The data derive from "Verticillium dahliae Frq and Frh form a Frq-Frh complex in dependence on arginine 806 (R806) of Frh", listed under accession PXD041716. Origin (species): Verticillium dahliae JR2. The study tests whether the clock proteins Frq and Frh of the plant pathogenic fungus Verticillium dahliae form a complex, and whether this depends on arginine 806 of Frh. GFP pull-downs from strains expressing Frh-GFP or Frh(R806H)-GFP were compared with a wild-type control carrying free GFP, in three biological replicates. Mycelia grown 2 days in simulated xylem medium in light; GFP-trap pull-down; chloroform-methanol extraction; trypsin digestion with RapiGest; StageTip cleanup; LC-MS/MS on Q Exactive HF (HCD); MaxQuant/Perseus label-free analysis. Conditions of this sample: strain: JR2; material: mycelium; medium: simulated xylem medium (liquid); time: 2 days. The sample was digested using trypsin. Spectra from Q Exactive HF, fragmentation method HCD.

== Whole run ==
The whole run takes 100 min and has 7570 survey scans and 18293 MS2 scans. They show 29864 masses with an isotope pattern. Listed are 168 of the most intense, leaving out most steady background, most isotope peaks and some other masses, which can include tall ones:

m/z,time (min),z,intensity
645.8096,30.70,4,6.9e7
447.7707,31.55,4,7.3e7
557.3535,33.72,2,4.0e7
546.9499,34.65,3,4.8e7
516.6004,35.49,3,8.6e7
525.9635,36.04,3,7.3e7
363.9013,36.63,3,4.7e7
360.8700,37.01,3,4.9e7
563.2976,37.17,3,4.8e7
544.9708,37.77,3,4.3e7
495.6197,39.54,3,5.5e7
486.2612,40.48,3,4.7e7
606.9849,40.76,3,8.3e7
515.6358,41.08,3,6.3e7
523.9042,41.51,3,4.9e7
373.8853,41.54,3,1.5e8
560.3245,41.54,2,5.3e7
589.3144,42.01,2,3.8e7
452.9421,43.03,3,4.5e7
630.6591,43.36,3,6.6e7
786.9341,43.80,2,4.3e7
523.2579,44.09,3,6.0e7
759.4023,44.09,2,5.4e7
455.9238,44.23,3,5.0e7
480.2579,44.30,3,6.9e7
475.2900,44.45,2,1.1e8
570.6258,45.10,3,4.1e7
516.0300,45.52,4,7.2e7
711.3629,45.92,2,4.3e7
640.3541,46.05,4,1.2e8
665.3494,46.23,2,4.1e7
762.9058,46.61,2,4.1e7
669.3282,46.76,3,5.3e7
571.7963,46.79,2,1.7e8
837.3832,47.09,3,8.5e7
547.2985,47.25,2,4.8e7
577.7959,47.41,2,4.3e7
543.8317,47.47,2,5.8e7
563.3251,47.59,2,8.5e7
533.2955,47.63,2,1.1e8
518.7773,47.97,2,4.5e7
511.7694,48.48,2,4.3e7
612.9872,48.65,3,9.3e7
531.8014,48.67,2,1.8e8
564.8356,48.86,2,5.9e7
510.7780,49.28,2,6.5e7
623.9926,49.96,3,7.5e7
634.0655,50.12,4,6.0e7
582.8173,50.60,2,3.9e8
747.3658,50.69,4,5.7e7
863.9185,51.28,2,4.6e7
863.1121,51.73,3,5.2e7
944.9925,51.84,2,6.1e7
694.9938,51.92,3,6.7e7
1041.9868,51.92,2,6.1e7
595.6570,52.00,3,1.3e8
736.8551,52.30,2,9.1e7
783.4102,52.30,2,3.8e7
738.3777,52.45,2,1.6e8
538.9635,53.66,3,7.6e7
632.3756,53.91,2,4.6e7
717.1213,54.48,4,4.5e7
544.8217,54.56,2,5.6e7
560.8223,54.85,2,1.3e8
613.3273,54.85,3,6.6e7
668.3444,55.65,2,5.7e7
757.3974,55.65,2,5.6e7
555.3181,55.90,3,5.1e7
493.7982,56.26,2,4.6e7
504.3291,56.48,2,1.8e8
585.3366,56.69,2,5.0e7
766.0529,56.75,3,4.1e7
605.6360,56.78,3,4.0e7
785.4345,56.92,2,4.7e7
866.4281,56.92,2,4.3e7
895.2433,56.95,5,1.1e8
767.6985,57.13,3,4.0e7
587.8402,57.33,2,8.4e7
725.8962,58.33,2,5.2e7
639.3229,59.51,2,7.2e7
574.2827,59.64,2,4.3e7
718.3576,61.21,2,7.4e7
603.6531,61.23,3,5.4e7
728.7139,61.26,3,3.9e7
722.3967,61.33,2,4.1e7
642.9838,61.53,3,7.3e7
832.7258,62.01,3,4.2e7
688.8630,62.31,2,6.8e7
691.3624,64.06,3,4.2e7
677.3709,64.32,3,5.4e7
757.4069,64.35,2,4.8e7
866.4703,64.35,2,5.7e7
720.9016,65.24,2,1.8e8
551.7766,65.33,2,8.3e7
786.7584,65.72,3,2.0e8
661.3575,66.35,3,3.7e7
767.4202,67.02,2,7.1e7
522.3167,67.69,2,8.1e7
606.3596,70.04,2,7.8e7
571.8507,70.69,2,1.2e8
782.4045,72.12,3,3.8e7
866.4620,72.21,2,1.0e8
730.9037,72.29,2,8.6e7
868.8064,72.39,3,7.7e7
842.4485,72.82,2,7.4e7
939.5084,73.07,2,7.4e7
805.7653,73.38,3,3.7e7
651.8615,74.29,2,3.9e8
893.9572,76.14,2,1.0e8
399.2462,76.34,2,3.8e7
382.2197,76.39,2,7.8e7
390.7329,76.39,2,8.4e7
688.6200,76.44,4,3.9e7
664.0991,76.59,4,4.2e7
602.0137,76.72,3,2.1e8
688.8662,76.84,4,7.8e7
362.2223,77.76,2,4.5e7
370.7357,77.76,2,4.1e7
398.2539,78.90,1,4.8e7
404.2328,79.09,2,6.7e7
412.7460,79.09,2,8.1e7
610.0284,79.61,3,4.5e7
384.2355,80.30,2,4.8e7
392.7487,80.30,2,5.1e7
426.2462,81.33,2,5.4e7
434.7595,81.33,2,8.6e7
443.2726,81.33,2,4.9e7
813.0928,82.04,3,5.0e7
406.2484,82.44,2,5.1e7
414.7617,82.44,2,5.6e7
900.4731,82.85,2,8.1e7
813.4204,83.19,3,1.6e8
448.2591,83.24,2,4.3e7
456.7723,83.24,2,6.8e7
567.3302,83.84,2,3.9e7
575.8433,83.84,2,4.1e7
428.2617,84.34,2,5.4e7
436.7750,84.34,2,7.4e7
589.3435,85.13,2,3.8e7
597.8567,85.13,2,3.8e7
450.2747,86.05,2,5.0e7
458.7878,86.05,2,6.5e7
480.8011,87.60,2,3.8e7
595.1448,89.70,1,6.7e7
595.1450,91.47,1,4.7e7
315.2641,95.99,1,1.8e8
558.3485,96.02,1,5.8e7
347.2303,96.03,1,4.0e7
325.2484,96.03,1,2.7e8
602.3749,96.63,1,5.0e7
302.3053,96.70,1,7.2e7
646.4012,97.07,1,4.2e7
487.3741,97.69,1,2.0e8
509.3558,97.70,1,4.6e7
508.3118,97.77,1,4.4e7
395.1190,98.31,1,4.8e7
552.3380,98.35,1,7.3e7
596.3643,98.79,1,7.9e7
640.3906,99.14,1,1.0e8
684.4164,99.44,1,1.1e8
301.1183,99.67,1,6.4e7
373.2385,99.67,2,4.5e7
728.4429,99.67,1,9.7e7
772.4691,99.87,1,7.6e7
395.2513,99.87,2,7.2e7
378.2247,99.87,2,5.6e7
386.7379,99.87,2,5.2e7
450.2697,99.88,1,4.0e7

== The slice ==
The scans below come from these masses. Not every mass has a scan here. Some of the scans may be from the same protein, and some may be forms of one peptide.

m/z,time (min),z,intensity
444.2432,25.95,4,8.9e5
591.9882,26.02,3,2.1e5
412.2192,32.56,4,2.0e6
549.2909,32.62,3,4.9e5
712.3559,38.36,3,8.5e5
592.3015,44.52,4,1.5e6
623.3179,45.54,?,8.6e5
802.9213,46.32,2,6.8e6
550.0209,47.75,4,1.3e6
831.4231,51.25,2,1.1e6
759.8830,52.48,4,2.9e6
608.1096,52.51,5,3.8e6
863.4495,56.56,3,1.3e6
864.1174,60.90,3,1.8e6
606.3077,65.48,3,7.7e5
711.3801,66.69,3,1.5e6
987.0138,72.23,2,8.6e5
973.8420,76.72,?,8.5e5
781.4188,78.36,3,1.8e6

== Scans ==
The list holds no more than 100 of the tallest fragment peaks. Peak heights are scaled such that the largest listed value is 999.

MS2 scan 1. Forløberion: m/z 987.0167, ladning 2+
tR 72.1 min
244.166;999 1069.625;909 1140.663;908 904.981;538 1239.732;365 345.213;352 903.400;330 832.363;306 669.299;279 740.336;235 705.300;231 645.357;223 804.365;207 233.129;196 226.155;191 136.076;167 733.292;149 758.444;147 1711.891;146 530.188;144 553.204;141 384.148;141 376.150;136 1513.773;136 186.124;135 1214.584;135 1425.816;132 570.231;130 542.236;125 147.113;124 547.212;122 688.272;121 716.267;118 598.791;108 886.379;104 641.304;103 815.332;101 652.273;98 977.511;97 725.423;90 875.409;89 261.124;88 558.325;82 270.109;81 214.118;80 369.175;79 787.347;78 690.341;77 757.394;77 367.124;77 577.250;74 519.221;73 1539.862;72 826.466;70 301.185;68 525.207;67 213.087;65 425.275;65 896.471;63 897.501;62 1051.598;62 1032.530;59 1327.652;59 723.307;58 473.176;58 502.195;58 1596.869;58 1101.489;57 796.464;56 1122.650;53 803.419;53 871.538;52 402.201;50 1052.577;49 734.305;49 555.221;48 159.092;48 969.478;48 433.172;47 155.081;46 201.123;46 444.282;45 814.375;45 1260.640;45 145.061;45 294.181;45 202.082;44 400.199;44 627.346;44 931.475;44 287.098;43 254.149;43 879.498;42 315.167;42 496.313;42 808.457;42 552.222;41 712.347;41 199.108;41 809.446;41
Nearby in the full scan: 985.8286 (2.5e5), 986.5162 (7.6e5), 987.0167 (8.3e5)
Identified fragments:
immonium Y	136.076
y1	147.113
immonium W	159.092
internal-NV-CO	186.124
internal-PT	199.108
internal-IS	201.123
internal-SN	202.082
internal-PN[Deamidated]	213.087
internal-NV	214.118
y2-H2O	226.155
a2	233.129
y2	244.166
b2	261.124
internal-PN[Deamidated]G	270.109
internal-N[Deamidated]GN	287.098
internal-ISN	315.167
y3	345.213
b3	376.150
internal-NWV	400.199
internal-SNVT	402.201
internal-PTII	425.275
b4	433.172
y4	444.282
internal-N[Deamidated]GNW	473.176
a5	519.221
b5-NH3	530.188
b5	547.212
y5	558.325
internal-PN[Deamidated]GNW	570.231
y6-H2O	627.346
y6	645.357
internal-PN[Deamidated]GNWV	669.299
a6	705.300
b6-NH3	716.267
b6	733.292
y7	758.444
a7	804.365
b7-NH3	815.332
b7	832.363
a8	875.409
b8-NH3	886.379
y17-NH3(2+)	896.471
b8	903.400
y17(2+)	904.981
precursor-H2O(2+)	977.511
y10	1069.625
y11-H2O	1122.650
y11	1140.663
b11	1214.584
y12	1239.732
y13	1425.816
y14	1539.862
y15	1596.869
y16	1711.891
Putative IDs:
- YPN[Deamidated]GNWVAPTIISNVTPK isolated at M+1: strong
Protein: methylmalonate-semialdehyde dehydrogenase (CoA acylating) (VDGE_04128, A0A444S332)

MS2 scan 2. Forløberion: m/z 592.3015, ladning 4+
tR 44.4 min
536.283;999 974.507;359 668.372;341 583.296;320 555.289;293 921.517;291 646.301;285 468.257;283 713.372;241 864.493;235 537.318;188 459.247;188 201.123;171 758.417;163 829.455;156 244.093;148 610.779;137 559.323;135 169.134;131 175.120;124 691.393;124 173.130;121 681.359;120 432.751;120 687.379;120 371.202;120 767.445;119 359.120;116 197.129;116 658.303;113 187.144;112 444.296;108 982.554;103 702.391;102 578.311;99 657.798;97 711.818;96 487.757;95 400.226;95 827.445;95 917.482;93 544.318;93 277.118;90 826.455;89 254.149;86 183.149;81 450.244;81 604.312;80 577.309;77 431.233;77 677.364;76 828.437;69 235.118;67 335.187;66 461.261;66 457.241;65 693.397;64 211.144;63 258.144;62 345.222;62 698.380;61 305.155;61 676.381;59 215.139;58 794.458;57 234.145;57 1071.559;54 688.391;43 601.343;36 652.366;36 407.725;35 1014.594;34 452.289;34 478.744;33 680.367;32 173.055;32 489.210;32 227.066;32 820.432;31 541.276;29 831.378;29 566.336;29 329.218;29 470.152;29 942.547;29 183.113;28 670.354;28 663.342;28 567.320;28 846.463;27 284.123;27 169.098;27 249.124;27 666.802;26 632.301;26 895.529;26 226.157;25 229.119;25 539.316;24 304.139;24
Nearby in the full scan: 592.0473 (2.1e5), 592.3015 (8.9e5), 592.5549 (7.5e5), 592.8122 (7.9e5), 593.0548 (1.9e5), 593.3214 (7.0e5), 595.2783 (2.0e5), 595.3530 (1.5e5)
Identified fragments:
b4-H2O(2+)	226.157
y2	234.145
internal-DGA	244.093
internal-GPV	254.149
internal-DGAD	359.120
y3	371.202
y8(2+)	432.751
y4-H2O	450.244
b4-NH3	452.289
y9(2+)	461.261
y4	468.257
b9-H2O(2+)	478.744
b9(2+)	487.757
y5	555.289
b5-H2O	566.336
b5-NH3	567.320
b13-H2O(2+)	657.798
b13-H2O(2+)+i	658.303
b13(2+)	666.802
y6	668.372
b7-H2O	680.367
b7-NH3	681.359
b7	698.380
y7	767.445
b8-H2O	827.445
y8	864.493
y9	921.517
Putative IDs:
- QLKVDGGFEDGADLGPVISPHSK: strong
Protein: methylmalonate-semialdehyde dehydrogenase (CoA acylating) (VDGE_04128, A0A444S332)

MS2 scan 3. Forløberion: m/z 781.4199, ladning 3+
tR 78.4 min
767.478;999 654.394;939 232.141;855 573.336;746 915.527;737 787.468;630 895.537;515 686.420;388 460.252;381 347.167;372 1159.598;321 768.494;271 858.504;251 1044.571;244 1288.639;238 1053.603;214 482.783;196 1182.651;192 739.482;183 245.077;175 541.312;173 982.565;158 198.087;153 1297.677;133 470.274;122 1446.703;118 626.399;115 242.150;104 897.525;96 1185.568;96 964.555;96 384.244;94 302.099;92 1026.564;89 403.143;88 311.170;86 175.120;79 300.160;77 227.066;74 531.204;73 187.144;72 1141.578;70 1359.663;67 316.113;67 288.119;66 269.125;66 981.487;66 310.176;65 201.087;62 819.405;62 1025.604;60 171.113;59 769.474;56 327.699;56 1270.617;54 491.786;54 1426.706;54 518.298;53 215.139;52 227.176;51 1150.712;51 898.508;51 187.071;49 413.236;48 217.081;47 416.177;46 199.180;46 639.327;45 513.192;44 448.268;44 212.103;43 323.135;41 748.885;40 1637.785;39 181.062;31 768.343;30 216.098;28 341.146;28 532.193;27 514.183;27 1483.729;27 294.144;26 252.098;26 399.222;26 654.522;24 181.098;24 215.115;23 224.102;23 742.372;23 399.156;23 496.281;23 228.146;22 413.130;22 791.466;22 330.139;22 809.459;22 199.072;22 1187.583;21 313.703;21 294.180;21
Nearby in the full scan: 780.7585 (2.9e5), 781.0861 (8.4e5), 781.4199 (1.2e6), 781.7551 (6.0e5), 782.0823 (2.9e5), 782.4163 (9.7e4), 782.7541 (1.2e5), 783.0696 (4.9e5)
Identified fragments:
y1	175.120
internal-EG	187.071
internal-TI-CO	187.144
internal-QS-H2O	198.087
internal-LI-CO	199.180
internal-EA	201.087
y2-NH3	215.115
internal-TI	215.139
internal-QS	216.098
internal-ED-CO	217.081
internal-ED-H2O	227.066
internal-LI	227.176
b2	228.146
y2	232.141
internal-IQ	242.150
internal-ED	245.077
internal-SAE	288.119
internal-DEG	302.099
internal-AED	316.113
b6(2+)	327.699
y3-NH3	330.139
y3	347.167
b7(2+)	384.244
internal-LLDG	399.222
internal-SAED	403.143
internal-QSAE	416.177
b8(2+)	448.268
y4	460.252
b4	470.274
b9-H2O(2+)	482.783
b9(2+)	491.786
b10-H2O(2+)	518.298
b5	541.312
y5	573.336
a6	626.399
b6	654.394
y6	686.420
a7	739.482
b14(2+)	742.372
b7	767.478
y7	787.468
b16-H2O(2+)	819.405
y8	858.504
b8	895.537
y9-H2O	897.525
y9-NH3	898.508
y9	915.527
b9-H2O	964.555
b9	982.565
a10	1025.604
y10-H2O	1026.564
y10	1044.571
b10	1053.603
y11-H2O	1141.578
y11	1159.598
b11	1182.651
y12-H2O	1270.617
y12	1288.639
b12	1297.677
y13	1359.663
b13	1426.706
y14	1446.703
b14	1483.729
Putative IDs:
- ARIEALIQSAEDEGATILLDGR isolated at M+1: very strong
Protein: methylmalonate-semialdehyde dehydrogenase (CoA acylating) (VDGE_04128, A0A444S332)

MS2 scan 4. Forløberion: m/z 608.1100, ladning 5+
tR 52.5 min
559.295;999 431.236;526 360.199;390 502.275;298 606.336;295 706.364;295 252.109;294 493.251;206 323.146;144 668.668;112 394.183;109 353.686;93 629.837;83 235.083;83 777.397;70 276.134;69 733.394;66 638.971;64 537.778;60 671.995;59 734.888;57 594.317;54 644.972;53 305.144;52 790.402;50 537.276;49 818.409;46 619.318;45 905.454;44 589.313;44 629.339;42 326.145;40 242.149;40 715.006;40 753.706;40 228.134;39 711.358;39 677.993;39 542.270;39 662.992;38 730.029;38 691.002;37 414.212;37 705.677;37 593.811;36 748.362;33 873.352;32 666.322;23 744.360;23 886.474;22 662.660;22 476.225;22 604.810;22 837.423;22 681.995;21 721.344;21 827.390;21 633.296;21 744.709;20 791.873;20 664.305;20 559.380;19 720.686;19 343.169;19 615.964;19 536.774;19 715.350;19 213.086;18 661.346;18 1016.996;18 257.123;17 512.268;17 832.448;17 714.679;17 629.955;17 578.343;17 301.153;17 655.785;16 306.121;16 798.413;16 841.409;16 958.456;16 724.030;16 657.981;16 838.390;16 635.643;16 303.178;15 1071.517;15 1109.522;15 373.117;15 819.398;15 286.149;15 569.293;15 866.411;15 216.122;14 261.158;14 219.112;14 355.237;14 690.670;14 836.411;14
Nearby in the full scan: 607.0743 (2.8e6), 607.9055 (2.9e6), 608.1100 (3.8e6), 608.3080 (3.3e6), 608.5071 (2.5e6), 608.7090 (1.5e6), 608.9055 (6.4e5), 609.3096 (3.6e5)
Identified fragments:
internal-PD	213.086
y4(2+)	216.122
internal-AF	219.112
internal-LN	228.134
b2-NH3	235.083
internal-AAV	242.149
b2	252.109
internal-AGQ	257.123
internal-FL	261.158
internal-AFG	276.134
y2-NH3	286.149
internal-NSV	301.153
y2	303.178
b3-NH3	306.121
b3	323.146
y3-NH3	343.169
y7(2+)	353.686
internal-AAVL	355.237
y3	360.199
internal-PDC[Carbamidomethyl]	373.117
b4	394.183
y4-NH3	414.212
y4	431.236
b5-NH3	476.225
b5	493.251
y5	502.275
y6-NH3	542.270
y6	559.295
a6	578.343
b6-NH3	589.313
b6	606.336
b16(3+)	615.964
b17(3+)	644.972
b18(3+)	677.993
y7	706.364
b20(3+)	730.029
b21(3+)	753.706
y8	777.397
b8	818.409
y10	905.454
b17-NH3(2+)	958.456
Putative IDs:
- NHAAVLPDC[Carbamidomethyl]NKNHFLNSVVGAAFGAAGQR isolated at M+1: moderate
- NHAAVLPDC[Carbamidomethyl]NKNHFLN[Deamidated]SVVGAAFGAAGQR: very weak
Protein: methylmalonate-semialdehyde dehydrogenase (CoA acylating) (VDGE_04128, A0A444S332)

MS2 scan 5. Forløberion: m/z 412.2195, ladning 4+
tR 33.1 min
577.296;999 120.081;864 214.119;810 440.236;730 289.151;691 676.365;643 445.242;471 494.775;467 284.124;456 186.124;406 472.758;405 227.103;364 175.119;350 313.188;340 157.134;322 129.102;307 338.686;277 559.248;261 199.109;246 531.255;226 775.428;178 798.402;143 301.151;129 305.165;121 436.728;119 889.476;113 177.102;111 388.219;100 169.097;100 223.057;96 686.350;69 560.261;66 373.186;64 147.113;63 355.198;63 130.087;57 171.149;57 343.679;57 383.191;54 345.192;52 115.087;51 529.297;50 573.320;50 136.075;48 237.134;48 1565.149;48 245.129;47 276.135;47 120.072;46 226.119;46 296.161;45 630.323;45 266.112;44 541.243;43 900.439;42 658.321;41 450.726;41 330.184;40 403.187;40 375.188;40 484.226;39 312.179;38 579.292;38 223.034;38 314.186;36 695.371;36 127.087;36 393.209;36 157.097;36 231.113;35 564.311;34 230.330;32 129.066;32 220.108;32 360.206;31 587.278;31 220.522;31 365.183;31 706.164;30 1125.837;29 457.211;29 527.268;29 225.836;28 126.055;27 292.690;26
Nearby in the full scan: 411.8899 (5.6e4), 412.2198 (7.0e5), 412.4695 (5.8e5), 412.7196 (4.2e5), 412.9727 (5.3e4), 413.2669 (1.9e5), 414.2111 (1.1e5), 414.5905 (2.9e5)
Identified fragments:
immonium F	120.081
b2	129.066
internal-GV-CO	129.102
internal-GV	157.097
y1	175.119
internal-VN-CO	186.124
internal-PE-CO	199.109
internal-VN	214.119
internal-PE	227.103
internal-VH	237.134
internal-FP	245.129
internal-PEG-H2O	266.112
b3	276.135
internal-PEG	284.124
y5(2+)	289.151
y2	312.179
internal-VVN	313.188
y9(3+)	330.184
y6(2+)	338.686
a4	345.192
b4	373.186
internal-PEGV	383.191
y7(2+)	388.219
internal-HGAH	403.187
y8-NH3(2+)	436.728
y4	440.236
y8(2+)	445.242
y9(2+)	494.775
a6	531.255
b6-H2O	541.243
b6	559.248
y11-NH3(2+)	564.311
y5	577.296
a7	630.323
b7	658.321
y6	676.365
y7	775.428
y8	889.476
Putative IDs:
- AGFPEGVVNVVHGAHR: very strong
Protein: methylmalonate-semialdehyde dehydrogenase (CoA acylating) (VDGE_04128, A0A444S332)

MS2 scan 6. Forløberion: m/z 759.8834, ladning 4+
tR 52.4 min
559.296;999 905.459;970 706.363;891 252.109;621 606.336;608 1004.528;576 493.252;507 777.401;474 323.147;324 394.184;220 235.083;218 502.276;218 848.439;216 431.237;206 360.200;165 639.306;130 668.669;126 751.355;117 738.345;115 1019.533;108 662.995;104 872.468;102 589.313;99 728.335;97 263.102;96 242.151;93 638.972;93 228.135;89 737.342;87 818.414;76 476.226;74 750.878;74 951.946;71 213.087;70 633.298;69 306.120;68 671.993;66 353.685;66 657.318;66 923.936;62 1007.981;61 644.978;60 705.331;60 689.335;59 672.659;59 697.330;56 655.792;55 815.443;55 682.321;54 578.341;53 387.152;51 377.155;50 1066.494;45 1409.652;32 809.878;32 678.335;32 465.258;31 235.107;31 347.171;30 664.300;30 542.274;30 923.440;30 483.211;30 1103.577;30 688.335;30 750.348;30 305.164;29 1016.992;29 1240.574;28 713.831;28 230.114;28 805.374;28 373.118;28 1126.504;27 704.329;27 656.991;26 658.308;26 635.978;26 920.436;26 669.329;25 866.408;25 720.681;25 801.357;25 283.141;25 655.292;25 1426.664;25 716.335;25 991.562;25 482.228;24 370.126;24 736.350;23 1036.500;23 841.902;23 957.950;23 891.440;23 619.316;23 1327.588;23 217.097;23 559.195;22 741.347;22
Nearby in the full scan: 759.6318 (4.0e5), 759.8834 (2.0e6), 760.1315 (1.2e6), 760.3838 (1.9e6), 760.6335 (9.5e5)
Identified fragments:
internal-PD	213.087
internal-LN	228.135
b2-NH3	235.083
internal-AAV	242.151
b2	252.109
b3-NH3	306.120
b3	323.147
internal-GAAF	347.171
y7(2+)	353.685
y3	360.200
internal-PDC[Carbamidomethyl]	373.118
b4-NH3	377.155
b4	394.184
y4	431.237
a5	465.258
b5-NH3	476.226
b5	493.252
y5	502.276
y6-NH3	542.274
y6	559.296
a6	578.341
b6-NH3	589.313
b6	606.336
b17(3+)	644.978
y7-NH3	689.335
y7	706.363
b13(2+)	736.350
y8	777.401
b14(2+)	809.878
b8	818.414
y9	848.439
y10	905.459
b16(2+)	923.440
b16(2+)+i	923.936
b17-H2O(2+)	957.950
y11	1004.528
b18-NH3(2+)	1007.981
Putative IDs:
- NHAAVLPDC[Carbamidomethyl]NKNHFLNSVVGAAFGAAGQR isolated at M+1: moderate
- NHAAVLPDC[Carbamidomethyl]NKNHFLN[Deamidated]SVVGAAFGAAGQR: very weak
Protein: methylmalonate-semialdehyde dehydrogenase (CoA acylating) (VDGE_04128, A0A444S332)

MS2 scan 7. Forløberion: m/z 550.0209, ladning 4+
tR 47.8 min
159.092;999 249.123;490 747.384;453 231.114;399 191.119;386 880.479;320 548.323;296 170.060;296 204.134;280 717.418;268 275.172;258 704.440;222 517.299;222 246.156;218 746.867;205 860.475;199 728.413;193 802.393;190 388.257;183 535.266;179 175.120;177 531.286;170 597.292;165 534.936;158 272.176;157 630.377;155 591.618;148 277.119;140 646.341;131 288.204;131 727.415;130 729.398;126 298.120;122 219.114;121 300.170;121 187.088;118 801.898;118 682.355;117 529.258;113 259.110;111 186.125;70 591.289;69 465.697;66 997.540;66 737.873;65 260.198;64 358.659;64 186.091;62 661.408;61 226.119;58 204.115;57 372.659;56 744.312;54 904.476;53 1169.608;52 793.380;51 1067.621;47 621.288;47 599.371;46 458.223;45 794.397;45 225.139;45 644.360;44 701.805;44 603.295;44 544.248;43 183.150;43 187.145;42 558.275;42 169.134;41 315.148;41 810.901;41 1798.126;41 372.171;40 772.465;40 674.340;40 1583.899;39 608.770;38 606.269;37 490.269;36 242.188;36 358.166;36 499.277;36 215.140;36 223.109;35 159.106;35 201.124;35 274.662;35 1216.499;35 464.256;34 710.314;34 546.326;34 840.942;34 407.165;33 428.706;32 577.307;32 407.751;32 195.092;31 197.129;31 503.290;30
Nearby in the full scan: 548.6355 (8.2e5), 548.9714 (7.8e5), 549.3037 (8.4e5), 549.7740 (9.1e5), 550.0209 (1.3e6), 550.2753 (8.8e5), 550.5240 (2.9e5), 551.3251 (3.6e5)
Identified fragments:
immonium W	159.092
y2-H2O	186.125
y2	204.134
a2	249.123
b2-H2O	259.110
y3	275.172
b2	277.119
y4	388.257
y9-H2O(2+)	490.269
y9(2+)	499.277
y5	517.299
b4-H2O	558.275
y6	646.341
y13(2+)	682.355
y14-H2O(2+)	737.873
y14(2+)	746.867
y7	747.384
y15-H2O(2+)	801.898
y15-NH3(2+)	802.393
y15(2+)	810.901
y8	860.475
y9	997.540
y11	1169.608
Putative IDs:
- EFLWQEGHTAHLTEELAGK isolated at M+1: strong
- EFLWQ[Deamidated]EGHTAHLTEELAGK: very weak
Protein: proline--tRNA ligase (BJF96_g3605, A0A2J8F529)

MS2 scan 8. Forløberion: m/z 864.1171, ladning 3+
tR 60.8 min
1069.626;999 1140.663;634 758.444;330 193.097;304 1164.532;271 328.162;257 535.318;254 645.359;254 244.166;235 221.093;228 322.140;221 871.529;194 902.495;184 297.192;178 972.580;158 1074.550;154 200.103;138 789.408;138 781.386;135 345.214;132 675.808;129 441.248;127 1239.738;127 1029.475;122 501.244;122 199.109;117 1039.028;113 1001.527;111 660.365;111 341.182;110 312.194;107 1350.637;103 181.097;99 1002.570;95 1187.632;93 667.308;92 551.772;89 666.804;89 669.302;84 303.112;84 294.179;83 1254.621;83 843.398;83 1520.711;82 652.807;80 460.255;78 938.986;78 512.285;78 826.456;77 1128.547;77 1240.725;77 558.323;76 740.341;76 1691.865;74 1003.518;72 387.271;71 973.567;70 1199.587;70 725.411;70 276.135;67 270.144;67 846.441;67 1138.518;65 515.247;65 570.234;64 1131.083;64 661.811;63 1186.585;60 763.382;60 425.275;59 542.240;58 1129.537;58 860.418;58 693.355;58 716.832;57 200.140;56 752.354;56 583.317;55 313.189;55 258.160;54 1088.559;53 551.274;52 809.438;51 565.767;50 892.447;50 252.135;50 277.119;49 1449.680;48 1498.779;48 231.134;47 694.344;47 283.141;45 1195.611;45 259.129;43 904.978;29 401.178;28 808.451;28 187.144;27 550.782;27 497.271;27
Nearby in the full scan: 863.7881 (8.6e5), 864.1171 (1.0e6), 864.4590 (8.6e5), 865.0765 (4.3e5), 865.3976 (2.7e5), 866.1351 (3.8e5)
Identified fragments:
internal-TP-H2O	181.097
a2	193.097
internal-TP	199.109
internal-AK	200.140
b2	221.093
y2	244.166
internal-TPA-H2O	252.135
internal-TPA	270.144
internal-PTI-H2O	294.179
internal-PAK	297.192
internal-PTI	312.194
b3	322.140
y3	345.214
b4-H2O	401.178
internal-PTII	425.275
internal-PAKY	460.255
y10(2+)	535.318
y5	558.323
internal-PN[Deamidated]GNW	570.234
y6	645.359
b12-H2O(2+)	666.804
b12-NH3(2+)	667.308
internal-PN[Deamidated]GNWV	669.302
b12(2+)	675.808
b13-NH3(2+)	716.832
b14-NH3(2+)	752.354
y7	758.444
b7-H2O	763.382
b7	781.386
b8-H2O	860.418
y8	871.529
y17(2+)	904.978
y9	972.580
y10	1069.626
y11	1140.663
b11	1164.532
y12	1239.738
b13	1449.680
b14	1520.711
Putative IDs:
- GYTPAKYPN[Deamidated]GNWVAPTIISNVTPK isolated at M+1: moderate
- GYTPAKYPNGN[Deamidated]WVAPTIISNVTPK isolated at M+1: very weak
Protein: methylmalonate-semialdehyde dehydrogenase (CoA acylating) (VDGE_04128, A0A444S332)

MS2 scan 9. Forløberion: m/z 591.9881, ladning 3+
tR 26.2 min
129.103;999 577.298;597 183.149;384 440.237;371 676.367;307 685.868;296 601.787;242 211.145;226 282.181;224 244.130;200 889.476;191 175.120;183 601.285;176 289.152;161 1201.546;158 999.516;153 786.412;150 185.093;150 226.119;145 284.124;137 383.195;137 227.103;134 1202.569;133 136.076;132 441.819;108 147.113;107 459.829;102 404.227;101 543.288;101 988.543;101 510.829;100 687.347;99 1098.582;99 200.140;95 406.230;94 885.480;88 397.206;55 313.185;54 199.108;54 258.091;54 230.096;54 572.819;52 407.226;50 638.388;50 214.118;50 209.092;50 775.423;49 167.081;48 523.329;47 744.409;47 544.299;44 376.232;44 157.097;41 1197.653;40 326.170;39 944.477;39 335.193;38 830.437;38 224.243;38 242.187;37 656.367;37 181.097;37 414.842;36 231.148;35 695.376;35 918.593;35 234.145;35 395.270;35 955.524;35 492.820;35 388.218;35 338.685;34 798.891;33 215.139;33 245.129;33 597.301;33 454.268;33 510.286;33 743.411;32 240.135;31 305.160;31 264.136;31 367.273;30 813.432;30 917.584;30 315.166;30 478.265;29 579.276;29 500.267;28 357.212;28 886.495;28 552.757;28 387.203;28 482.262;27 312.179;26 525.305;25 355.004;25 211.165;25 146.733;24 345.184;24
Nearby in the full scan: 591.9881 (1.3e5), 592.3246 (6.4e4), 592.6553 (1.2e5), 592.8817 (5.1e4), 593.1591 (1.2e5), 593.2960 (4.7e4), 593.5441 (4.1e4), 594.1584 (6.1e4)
Against scan 5, the neutral mass is about 128.09 Da heavier. Shared peaks include scan 5's y4, y5, y5(2+), y6, y6(2+), y7, y7(2+) and y8. Shifted by that mass: that scan's b3 to 404.227 (b4 here), b6 to 687.347 (b7 here), b7 to 786.412 (b8 here).
Identified fragments:
y1	175.120
b2	200.140
b3-NH3	240.135
internal-PEG	284.124
y5(2+)	289.152
y2	312.179
internal-VVN	313.185
y6(2+)	338.685
a4	376.232
internal-PEGV	383.195
b4-NH3	387.203
y7(2+)	388.218
b4	404.227
y4	440.237
internal-PEGVV	482.262
b10(2+)	500.267
y11(2+)	572.819
y5	577.298
y6	676.367
y13(2+)	685.868
b7	687.347
y7	775.423
b8	786.412
b9	885.480
y8	889.476
y9	988.543
b10	999.516
b11	1098.582
b12	1197.653
Putative IDs:
- KAGFPEGVVNVVHGAHR: very strong
Protein: methylmalonate-semialdehyde dehydrogenase (CoA acylating) (VDGE_04128, A0A444S332)

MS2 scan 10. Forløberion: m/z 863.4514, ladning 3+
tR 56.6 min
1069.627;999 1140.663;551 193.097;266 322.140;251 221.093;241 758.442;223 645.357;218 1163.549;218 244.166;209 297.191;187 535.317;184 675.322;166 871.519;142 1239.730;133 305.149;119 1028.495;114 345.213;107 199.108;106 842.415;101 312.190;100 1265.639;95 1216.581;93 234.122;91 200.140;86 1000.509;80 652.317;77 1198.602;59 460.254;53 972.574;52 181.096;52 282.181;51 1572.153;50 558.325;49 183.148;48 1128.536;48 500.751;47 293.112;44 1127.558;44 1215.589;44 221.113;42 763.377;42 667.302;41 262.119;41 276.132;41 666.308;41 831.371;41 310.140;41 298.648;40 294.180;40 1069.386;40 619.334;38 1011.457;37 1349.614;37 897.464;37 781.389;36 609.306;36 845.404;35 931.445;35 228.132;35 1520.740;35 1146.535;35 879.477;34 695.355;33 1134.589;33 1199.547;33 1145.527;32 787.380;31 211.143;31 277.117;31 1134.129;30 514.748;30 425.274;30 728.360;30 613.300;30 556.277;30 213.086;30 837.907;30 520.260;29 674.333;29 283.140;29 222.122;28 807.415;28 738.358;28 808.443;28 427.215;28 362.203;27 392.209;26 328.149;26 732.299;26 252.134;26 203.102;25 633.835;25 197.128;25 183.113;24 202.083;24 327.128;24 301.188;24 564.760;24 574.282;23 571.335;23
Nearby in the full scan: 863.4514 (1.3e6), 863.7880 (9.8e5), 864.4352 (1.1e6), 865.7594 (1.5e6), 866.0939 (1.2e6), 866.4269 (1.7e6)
Identified fragments:
internal-TP-H2O	181.096
a2	193.097
internal-TP	199.108
internal-AK	200.140
internal-SN	202.083
b2	221.093
y2	244.166
internal-PTI-H2O	294.180
internal-PAK	297.191
internal-PTI	312.190
b3	322.140
y3	345.213
internal-PTII	425.274
internal-PAKY	460.254
y10(2+)	535.317
y5	558.325
y6	645.357
b12-H2O(2+)	666.308
b12(2+)	675.322
y7	758.442
b7-H2O	763.377
b7	781.389
y8	871.519
y9	972.574
y10	1069.627
y11	1140.663
b11	1163.549
y12	1239.730
Putative IDs:
- GYTPAKYPNGNWVAPTIISNVTPK: very strong
Protein: methylmalonate-semialdehyde dehydrogenase (CoA acylating) (VDGE_04128, A0A444S332)

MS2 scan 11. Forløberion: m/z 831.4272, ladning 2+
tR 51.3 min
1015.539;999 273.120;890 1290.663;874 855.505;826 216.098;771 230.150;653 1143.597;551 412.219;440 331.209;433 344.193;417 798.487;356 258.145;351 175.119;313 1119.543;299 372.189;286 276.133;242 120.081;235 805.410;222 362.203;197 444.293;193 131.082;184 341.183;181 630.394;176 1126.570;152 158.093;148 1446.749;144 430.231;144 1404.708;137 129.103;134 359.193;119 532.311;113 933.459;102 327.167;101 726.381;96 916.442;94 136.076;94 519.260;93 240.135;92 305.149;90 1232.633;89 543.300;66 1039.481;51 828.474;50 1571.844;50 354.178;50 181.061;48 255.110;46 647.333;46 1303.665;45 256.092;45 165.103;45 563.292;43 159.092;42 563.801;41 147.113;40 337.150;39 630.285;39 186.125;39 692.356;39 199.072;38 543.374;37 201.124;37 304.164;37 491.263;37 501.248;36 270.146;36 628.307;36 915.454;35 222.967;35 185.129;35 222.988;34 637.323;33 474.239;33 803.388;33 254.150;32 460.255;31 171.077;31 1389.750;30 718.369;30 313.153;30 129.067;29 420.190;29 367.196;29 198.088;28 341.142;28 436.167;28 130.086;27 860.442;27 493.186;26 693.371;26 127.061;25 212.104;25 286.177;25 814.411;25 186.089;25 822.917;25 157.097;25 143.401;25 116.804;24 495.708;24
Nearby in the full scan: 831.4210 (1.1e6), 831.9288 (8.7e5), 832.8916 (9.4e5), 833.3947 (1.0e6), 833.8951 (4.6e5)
Identified fragments:
y1-H2O	129.103
y1-NH3	130.086
a1	131.082
y1	147.113
immonium W	159.092
a2	230.150
b2-H2O	240.135
b2	258.145
internal-TAL	286.177
b3-H2O	341.183
y3-H2O	344.193
b3	359.193
y3	362.203
b4-H2O	412.219
b4	430.231
y5	532.311
y6	647.333
y7	718.369
y8	805.410
precursor-NH3(2+)	822.917
y9-H2O	915.454
y9-NH3	916.442
y9	933.459
b9	1015.539
y10	1119.543
y11	1232.633
y12	1303.665
y13	1404.708
Putative IDs:
- [Carbamidomethyl]-TVTALWQSADAVSQK: moderate
Protein: methylmalonate-semialdehyde dehydrogenase (CoA acylating) (VDGE_04128, A0A444S332), if the peptide is right

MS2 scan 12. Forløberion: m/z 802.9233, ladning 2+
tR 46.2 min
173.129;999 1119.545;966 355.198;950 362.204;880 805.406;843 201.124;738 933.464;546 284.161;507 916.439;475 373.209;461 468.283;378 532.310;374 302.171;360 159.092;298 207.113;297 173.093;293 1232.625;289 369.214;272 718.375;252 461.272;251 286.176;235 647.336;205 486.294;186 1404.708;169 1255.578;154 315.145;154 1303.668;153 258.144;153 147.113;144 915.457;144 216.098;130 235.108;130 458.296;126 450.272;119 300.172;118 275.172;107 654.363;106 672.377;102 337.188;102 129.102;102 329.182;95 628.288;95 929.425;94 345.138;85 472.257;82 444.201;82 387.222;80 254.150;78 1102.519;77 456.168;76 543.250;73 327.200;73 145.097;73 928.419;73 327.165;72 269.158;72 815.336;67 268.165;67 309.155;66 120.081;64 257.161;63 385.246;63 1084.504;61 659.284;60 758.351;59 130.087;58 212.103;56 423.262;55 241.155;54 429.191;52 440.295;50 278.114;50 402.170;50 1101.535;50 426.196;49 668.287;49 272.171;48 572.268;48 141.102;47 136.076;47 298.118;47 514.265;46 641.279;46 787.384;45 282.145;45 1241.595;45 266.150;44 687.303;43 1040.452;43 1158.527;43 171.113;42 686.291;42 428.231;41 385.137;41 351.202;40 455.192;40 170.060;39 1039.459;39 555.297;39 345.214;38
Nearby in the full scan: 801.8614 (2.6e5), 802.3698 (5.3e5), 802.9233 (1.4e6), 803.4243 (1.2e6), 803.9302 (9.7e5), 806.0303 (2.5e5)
Identified fragments:
y1-H2O	129.102
y1-NH3	130.087
internal-TA-CO	145.097
y1	147.113
immonium W	159.092
internal-AV	171.113
internal-TA	173.093
a2	173.129
b2	201.124
internal-QS	216.098
y2-H2O	257.161
y2-NH3	258.144
internal-TAL-H2O	268.165
y2	275.172
b3-H2O	284.161
internal-TAL	286.176
internal-LW	300.172
b3	302.171
internal-WQ	315.145
internal-SADA	345.138
a4	345.214
b4-H2O	355.198
y3	362.204
b4	373.209
internal-VTAL	385.246
internal-LWQ	428.231
a5	458.296
y4	461.272
b5-H2O	468.283
internal-TALW	472.257
b5	486.294
y5	532.310
y6	647.336
b6-H2O	654.363
b6	672.377
y7	718.375
y8	805.406
y9-H2O	915.457
y9-NH3	916.439
y9	933.464
y10-H2O	1101.535
y10-NH3	1102.519
y10	1119.545
y11	1232.625
y12	1303.668
y13	1404.708
Putative IDs:
- TVTALWQSADAVSQK: very strong
Protein: methylmalonate-semialdehyde dehydrogenase (CoA acylating) (VDGE_04128, A0A444S332)

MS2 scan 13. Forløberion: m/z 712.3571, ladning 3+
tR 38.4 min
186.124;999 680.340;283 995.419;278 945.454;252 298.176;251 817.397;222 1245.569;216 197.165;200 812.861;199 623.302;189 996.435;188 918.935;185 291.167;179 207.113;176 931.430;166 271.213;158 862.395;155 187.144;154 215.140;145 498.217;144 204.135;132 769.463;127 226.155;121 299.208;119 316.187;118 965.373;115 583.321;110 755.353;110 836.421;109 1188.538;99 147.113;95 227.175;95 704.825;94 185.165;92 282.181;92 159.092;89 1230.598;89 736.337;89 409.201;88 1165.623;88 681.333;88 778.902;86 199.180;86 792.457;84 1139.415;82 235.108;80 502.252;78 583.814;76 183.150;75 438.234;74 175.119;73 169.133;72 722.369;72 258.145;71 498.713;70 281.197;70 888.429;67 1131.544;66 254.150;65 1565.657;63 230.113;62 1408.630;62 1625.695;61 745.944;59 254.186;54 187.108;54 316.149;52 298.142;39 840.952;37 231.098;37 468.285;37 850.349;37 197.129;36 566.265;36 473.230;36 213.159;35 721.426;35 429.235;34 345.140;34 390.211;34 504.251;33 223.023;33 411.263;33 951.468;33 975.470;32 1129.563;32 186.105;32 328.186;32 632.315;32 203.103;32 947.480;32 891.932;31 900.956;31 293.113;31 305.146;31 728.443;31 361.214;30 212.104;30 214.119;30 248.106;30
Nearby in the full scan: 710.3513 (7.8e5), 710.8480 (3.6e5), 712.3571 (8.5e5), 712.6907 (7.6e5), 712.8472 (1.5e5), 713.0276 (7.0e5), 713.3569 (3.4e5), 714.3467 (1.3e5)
Identified fragments:
y1	147.113
immonium W	159.092
y3(2+)	203.103
a2	207.113
b2	235.108
y2-H2O	258.145
y4	502.252
y12(2+)	722.369
y13(2+)	778.902
b14(2+)	817.397
y14(2+)	836.421
y15-NH3(2+)	891.932
y9	1129.563
y10	1230.598
Putative IDs:
- YATQDLNVTSTRPWPEEK: strong
Protein: Geranylgeranyl pyrophosphate synthetase (VDGE_08571, A0A444S4I2)

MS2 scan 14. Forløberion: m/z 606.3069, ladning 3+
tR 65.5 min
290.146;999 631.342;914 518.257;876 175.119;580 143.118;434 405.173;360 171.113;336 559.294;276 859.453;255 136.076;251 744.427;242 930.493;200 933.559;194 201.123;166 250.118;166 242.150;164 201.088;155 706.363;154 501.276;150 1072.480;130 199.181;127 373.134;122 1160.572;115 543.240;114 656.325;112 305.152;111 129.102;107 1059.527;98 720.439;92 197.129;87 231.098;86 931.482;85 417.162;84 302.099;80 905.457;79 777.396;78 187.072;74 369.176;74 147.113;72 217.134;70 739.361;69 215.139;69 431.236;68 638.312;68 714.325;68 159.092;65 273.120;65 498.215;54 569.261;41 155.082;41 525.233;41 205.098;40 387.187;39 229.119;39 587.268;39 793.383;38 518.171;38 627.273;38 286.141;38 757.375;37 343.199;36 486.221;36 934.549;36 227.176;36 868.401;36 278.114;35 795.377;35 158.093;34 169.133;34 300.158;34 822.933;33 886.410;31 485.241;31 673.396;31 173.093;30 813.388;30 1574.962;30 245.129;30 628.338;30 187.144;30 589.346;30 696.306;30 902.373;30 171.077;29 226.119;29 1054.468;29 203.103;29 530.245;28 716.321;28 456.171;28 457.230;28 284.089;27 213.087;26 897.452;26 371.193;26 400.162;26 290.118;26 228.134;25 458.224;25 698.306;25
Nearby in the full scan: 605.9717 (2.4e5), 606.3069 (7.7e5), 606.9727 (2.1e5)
Identified fragments:
y1-NH3	158.093
y1	175.119
b3	400.162
y4	431.236
b9(2+)	485.241
y6	559.294
b6-H2O	696.306
y7	706.363
b6	714.325
y8	777.396
b7-H2O	795.377
b7	813.388
y10	905.457
Putative IDs:
- N[Deamidated]HFLNSVVGAAFGAAGQR: strong
Protein: methylmalonate-semialdehyde dehydrogenase (CoA acylating) (VDGE_04128, A0A444S332)

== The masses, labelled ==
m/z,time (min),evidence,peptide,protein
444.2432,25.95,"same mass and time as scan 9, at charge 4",KAGFPEGVVNVVHGAHR,methylmalonate-semialdehyde dehydrogenase (CoA acylating) (A0A444S332)
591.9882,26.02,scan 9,KAGFPEGVVNVVHGAHR,methylmalonate-semialdehyde dehydrogenase (CoA acylating) (A0A444S332)
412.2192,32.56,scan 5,AGFPEGVVNVVHGAHR,methylmalonate-semialdehyde dehydrogenase (CoA acylating) (A0A444S332)
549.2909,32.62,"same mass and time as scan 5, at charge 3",AGFPEGVVNVVHGAHR,methylmalonate-semialdehyde dehydrogenase (CoA acylating) (A0A444S332)
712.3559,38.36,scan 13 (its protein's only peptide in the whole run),YATQDLNVTSTRPWPEEK,Geranylgeranyl pyrophosphate synthetase (A0A444S4I2) (rests on one peptide)
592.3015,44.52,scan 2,QLKVDGGFEDGADLGPVISPHSK,methylmalonate-semialdehyde dehydrogenase (CoA acylating) (A0A444S332)
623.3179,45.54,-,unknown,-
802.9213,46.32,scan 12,TVTALWQSADAVSQK,methylmalonate-semialdehyde dehydrogenase (CoA acylating) (A0A444S332)
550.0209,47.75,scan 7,EFLWQEGHTAHLTEELAGK isolated at M+1,proline--tRNA ligase (A0A2J8F529)
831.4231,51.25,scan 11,[Carbamidomethyl]-TVTALWQSADAVSQK (uncertain),"methylmalonate-semialdehyde dehydrogenase (CoA acylating) (A0A444S332), if the peptide is right"
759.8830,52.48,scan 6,NHAAVLPDC[Carbamidomethyl]NKNHFLNSVVGAAFGAAGQR isolated at M+1 (uncertain),methylmalonate-semialdehyde dehydrogenase (CoA acylating) (A0A444S332)
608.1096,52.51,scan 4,NHAAVLPDC[Carbamidomethyl]NKNHFLNSVVGAAFGAAGQR isolated at M+1 (uncertain),methylmalonate-semialdehyde dehydrogenase (CoA acylating) (A0A444S332)
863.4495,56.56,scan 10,GYTPAKYPNGNWVAPTIISNVTPK,methylmalonate-semialdehyde dehydrogenase (CoA acylating) (A0A444S332)
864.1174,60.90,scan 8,GYTPAKYPN[Deamidated]GNWVAPTIISNVTPK isolated at M+1 (uncertain),methylmalonate-semialdehyde dehydrogenase (CoA acylating) (A0A444S332)
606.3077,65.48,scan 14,N[Deamidated]HFLNSVVGAAFGAAGQR,methylmalonate-semialdehyde dehydrogenase (CoA acylating) (A0A444S332)
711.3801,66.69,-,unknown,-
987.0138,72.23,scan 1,YPN[Deamidated]GNWVAPTIISNVTPK isolated at M+1,methylmalonate-semialdehyde dehydrogenase (CoA acylating) (A0A444S332)
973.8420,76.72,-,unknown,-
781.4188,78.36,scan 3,ARIEALIQSAEDEGATILLDGR isolated at M+1,methylmalonate-semialdehyde dehydrogenase (CoA acylating) (A0A444S332)

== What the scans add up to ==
- Scans 1, 2, 3, 4, 5, 6, 8, 9, 10, 12 and 14: 9 peptides of methylmalonate-semialdehyde dehydrogenase (CoA acylating) (VDGE_04128, A0A444S332). These scans cover residues 275-291, 336-364, 390-458 and 561-575 of its 584 residues. Scan 11 may belong here too.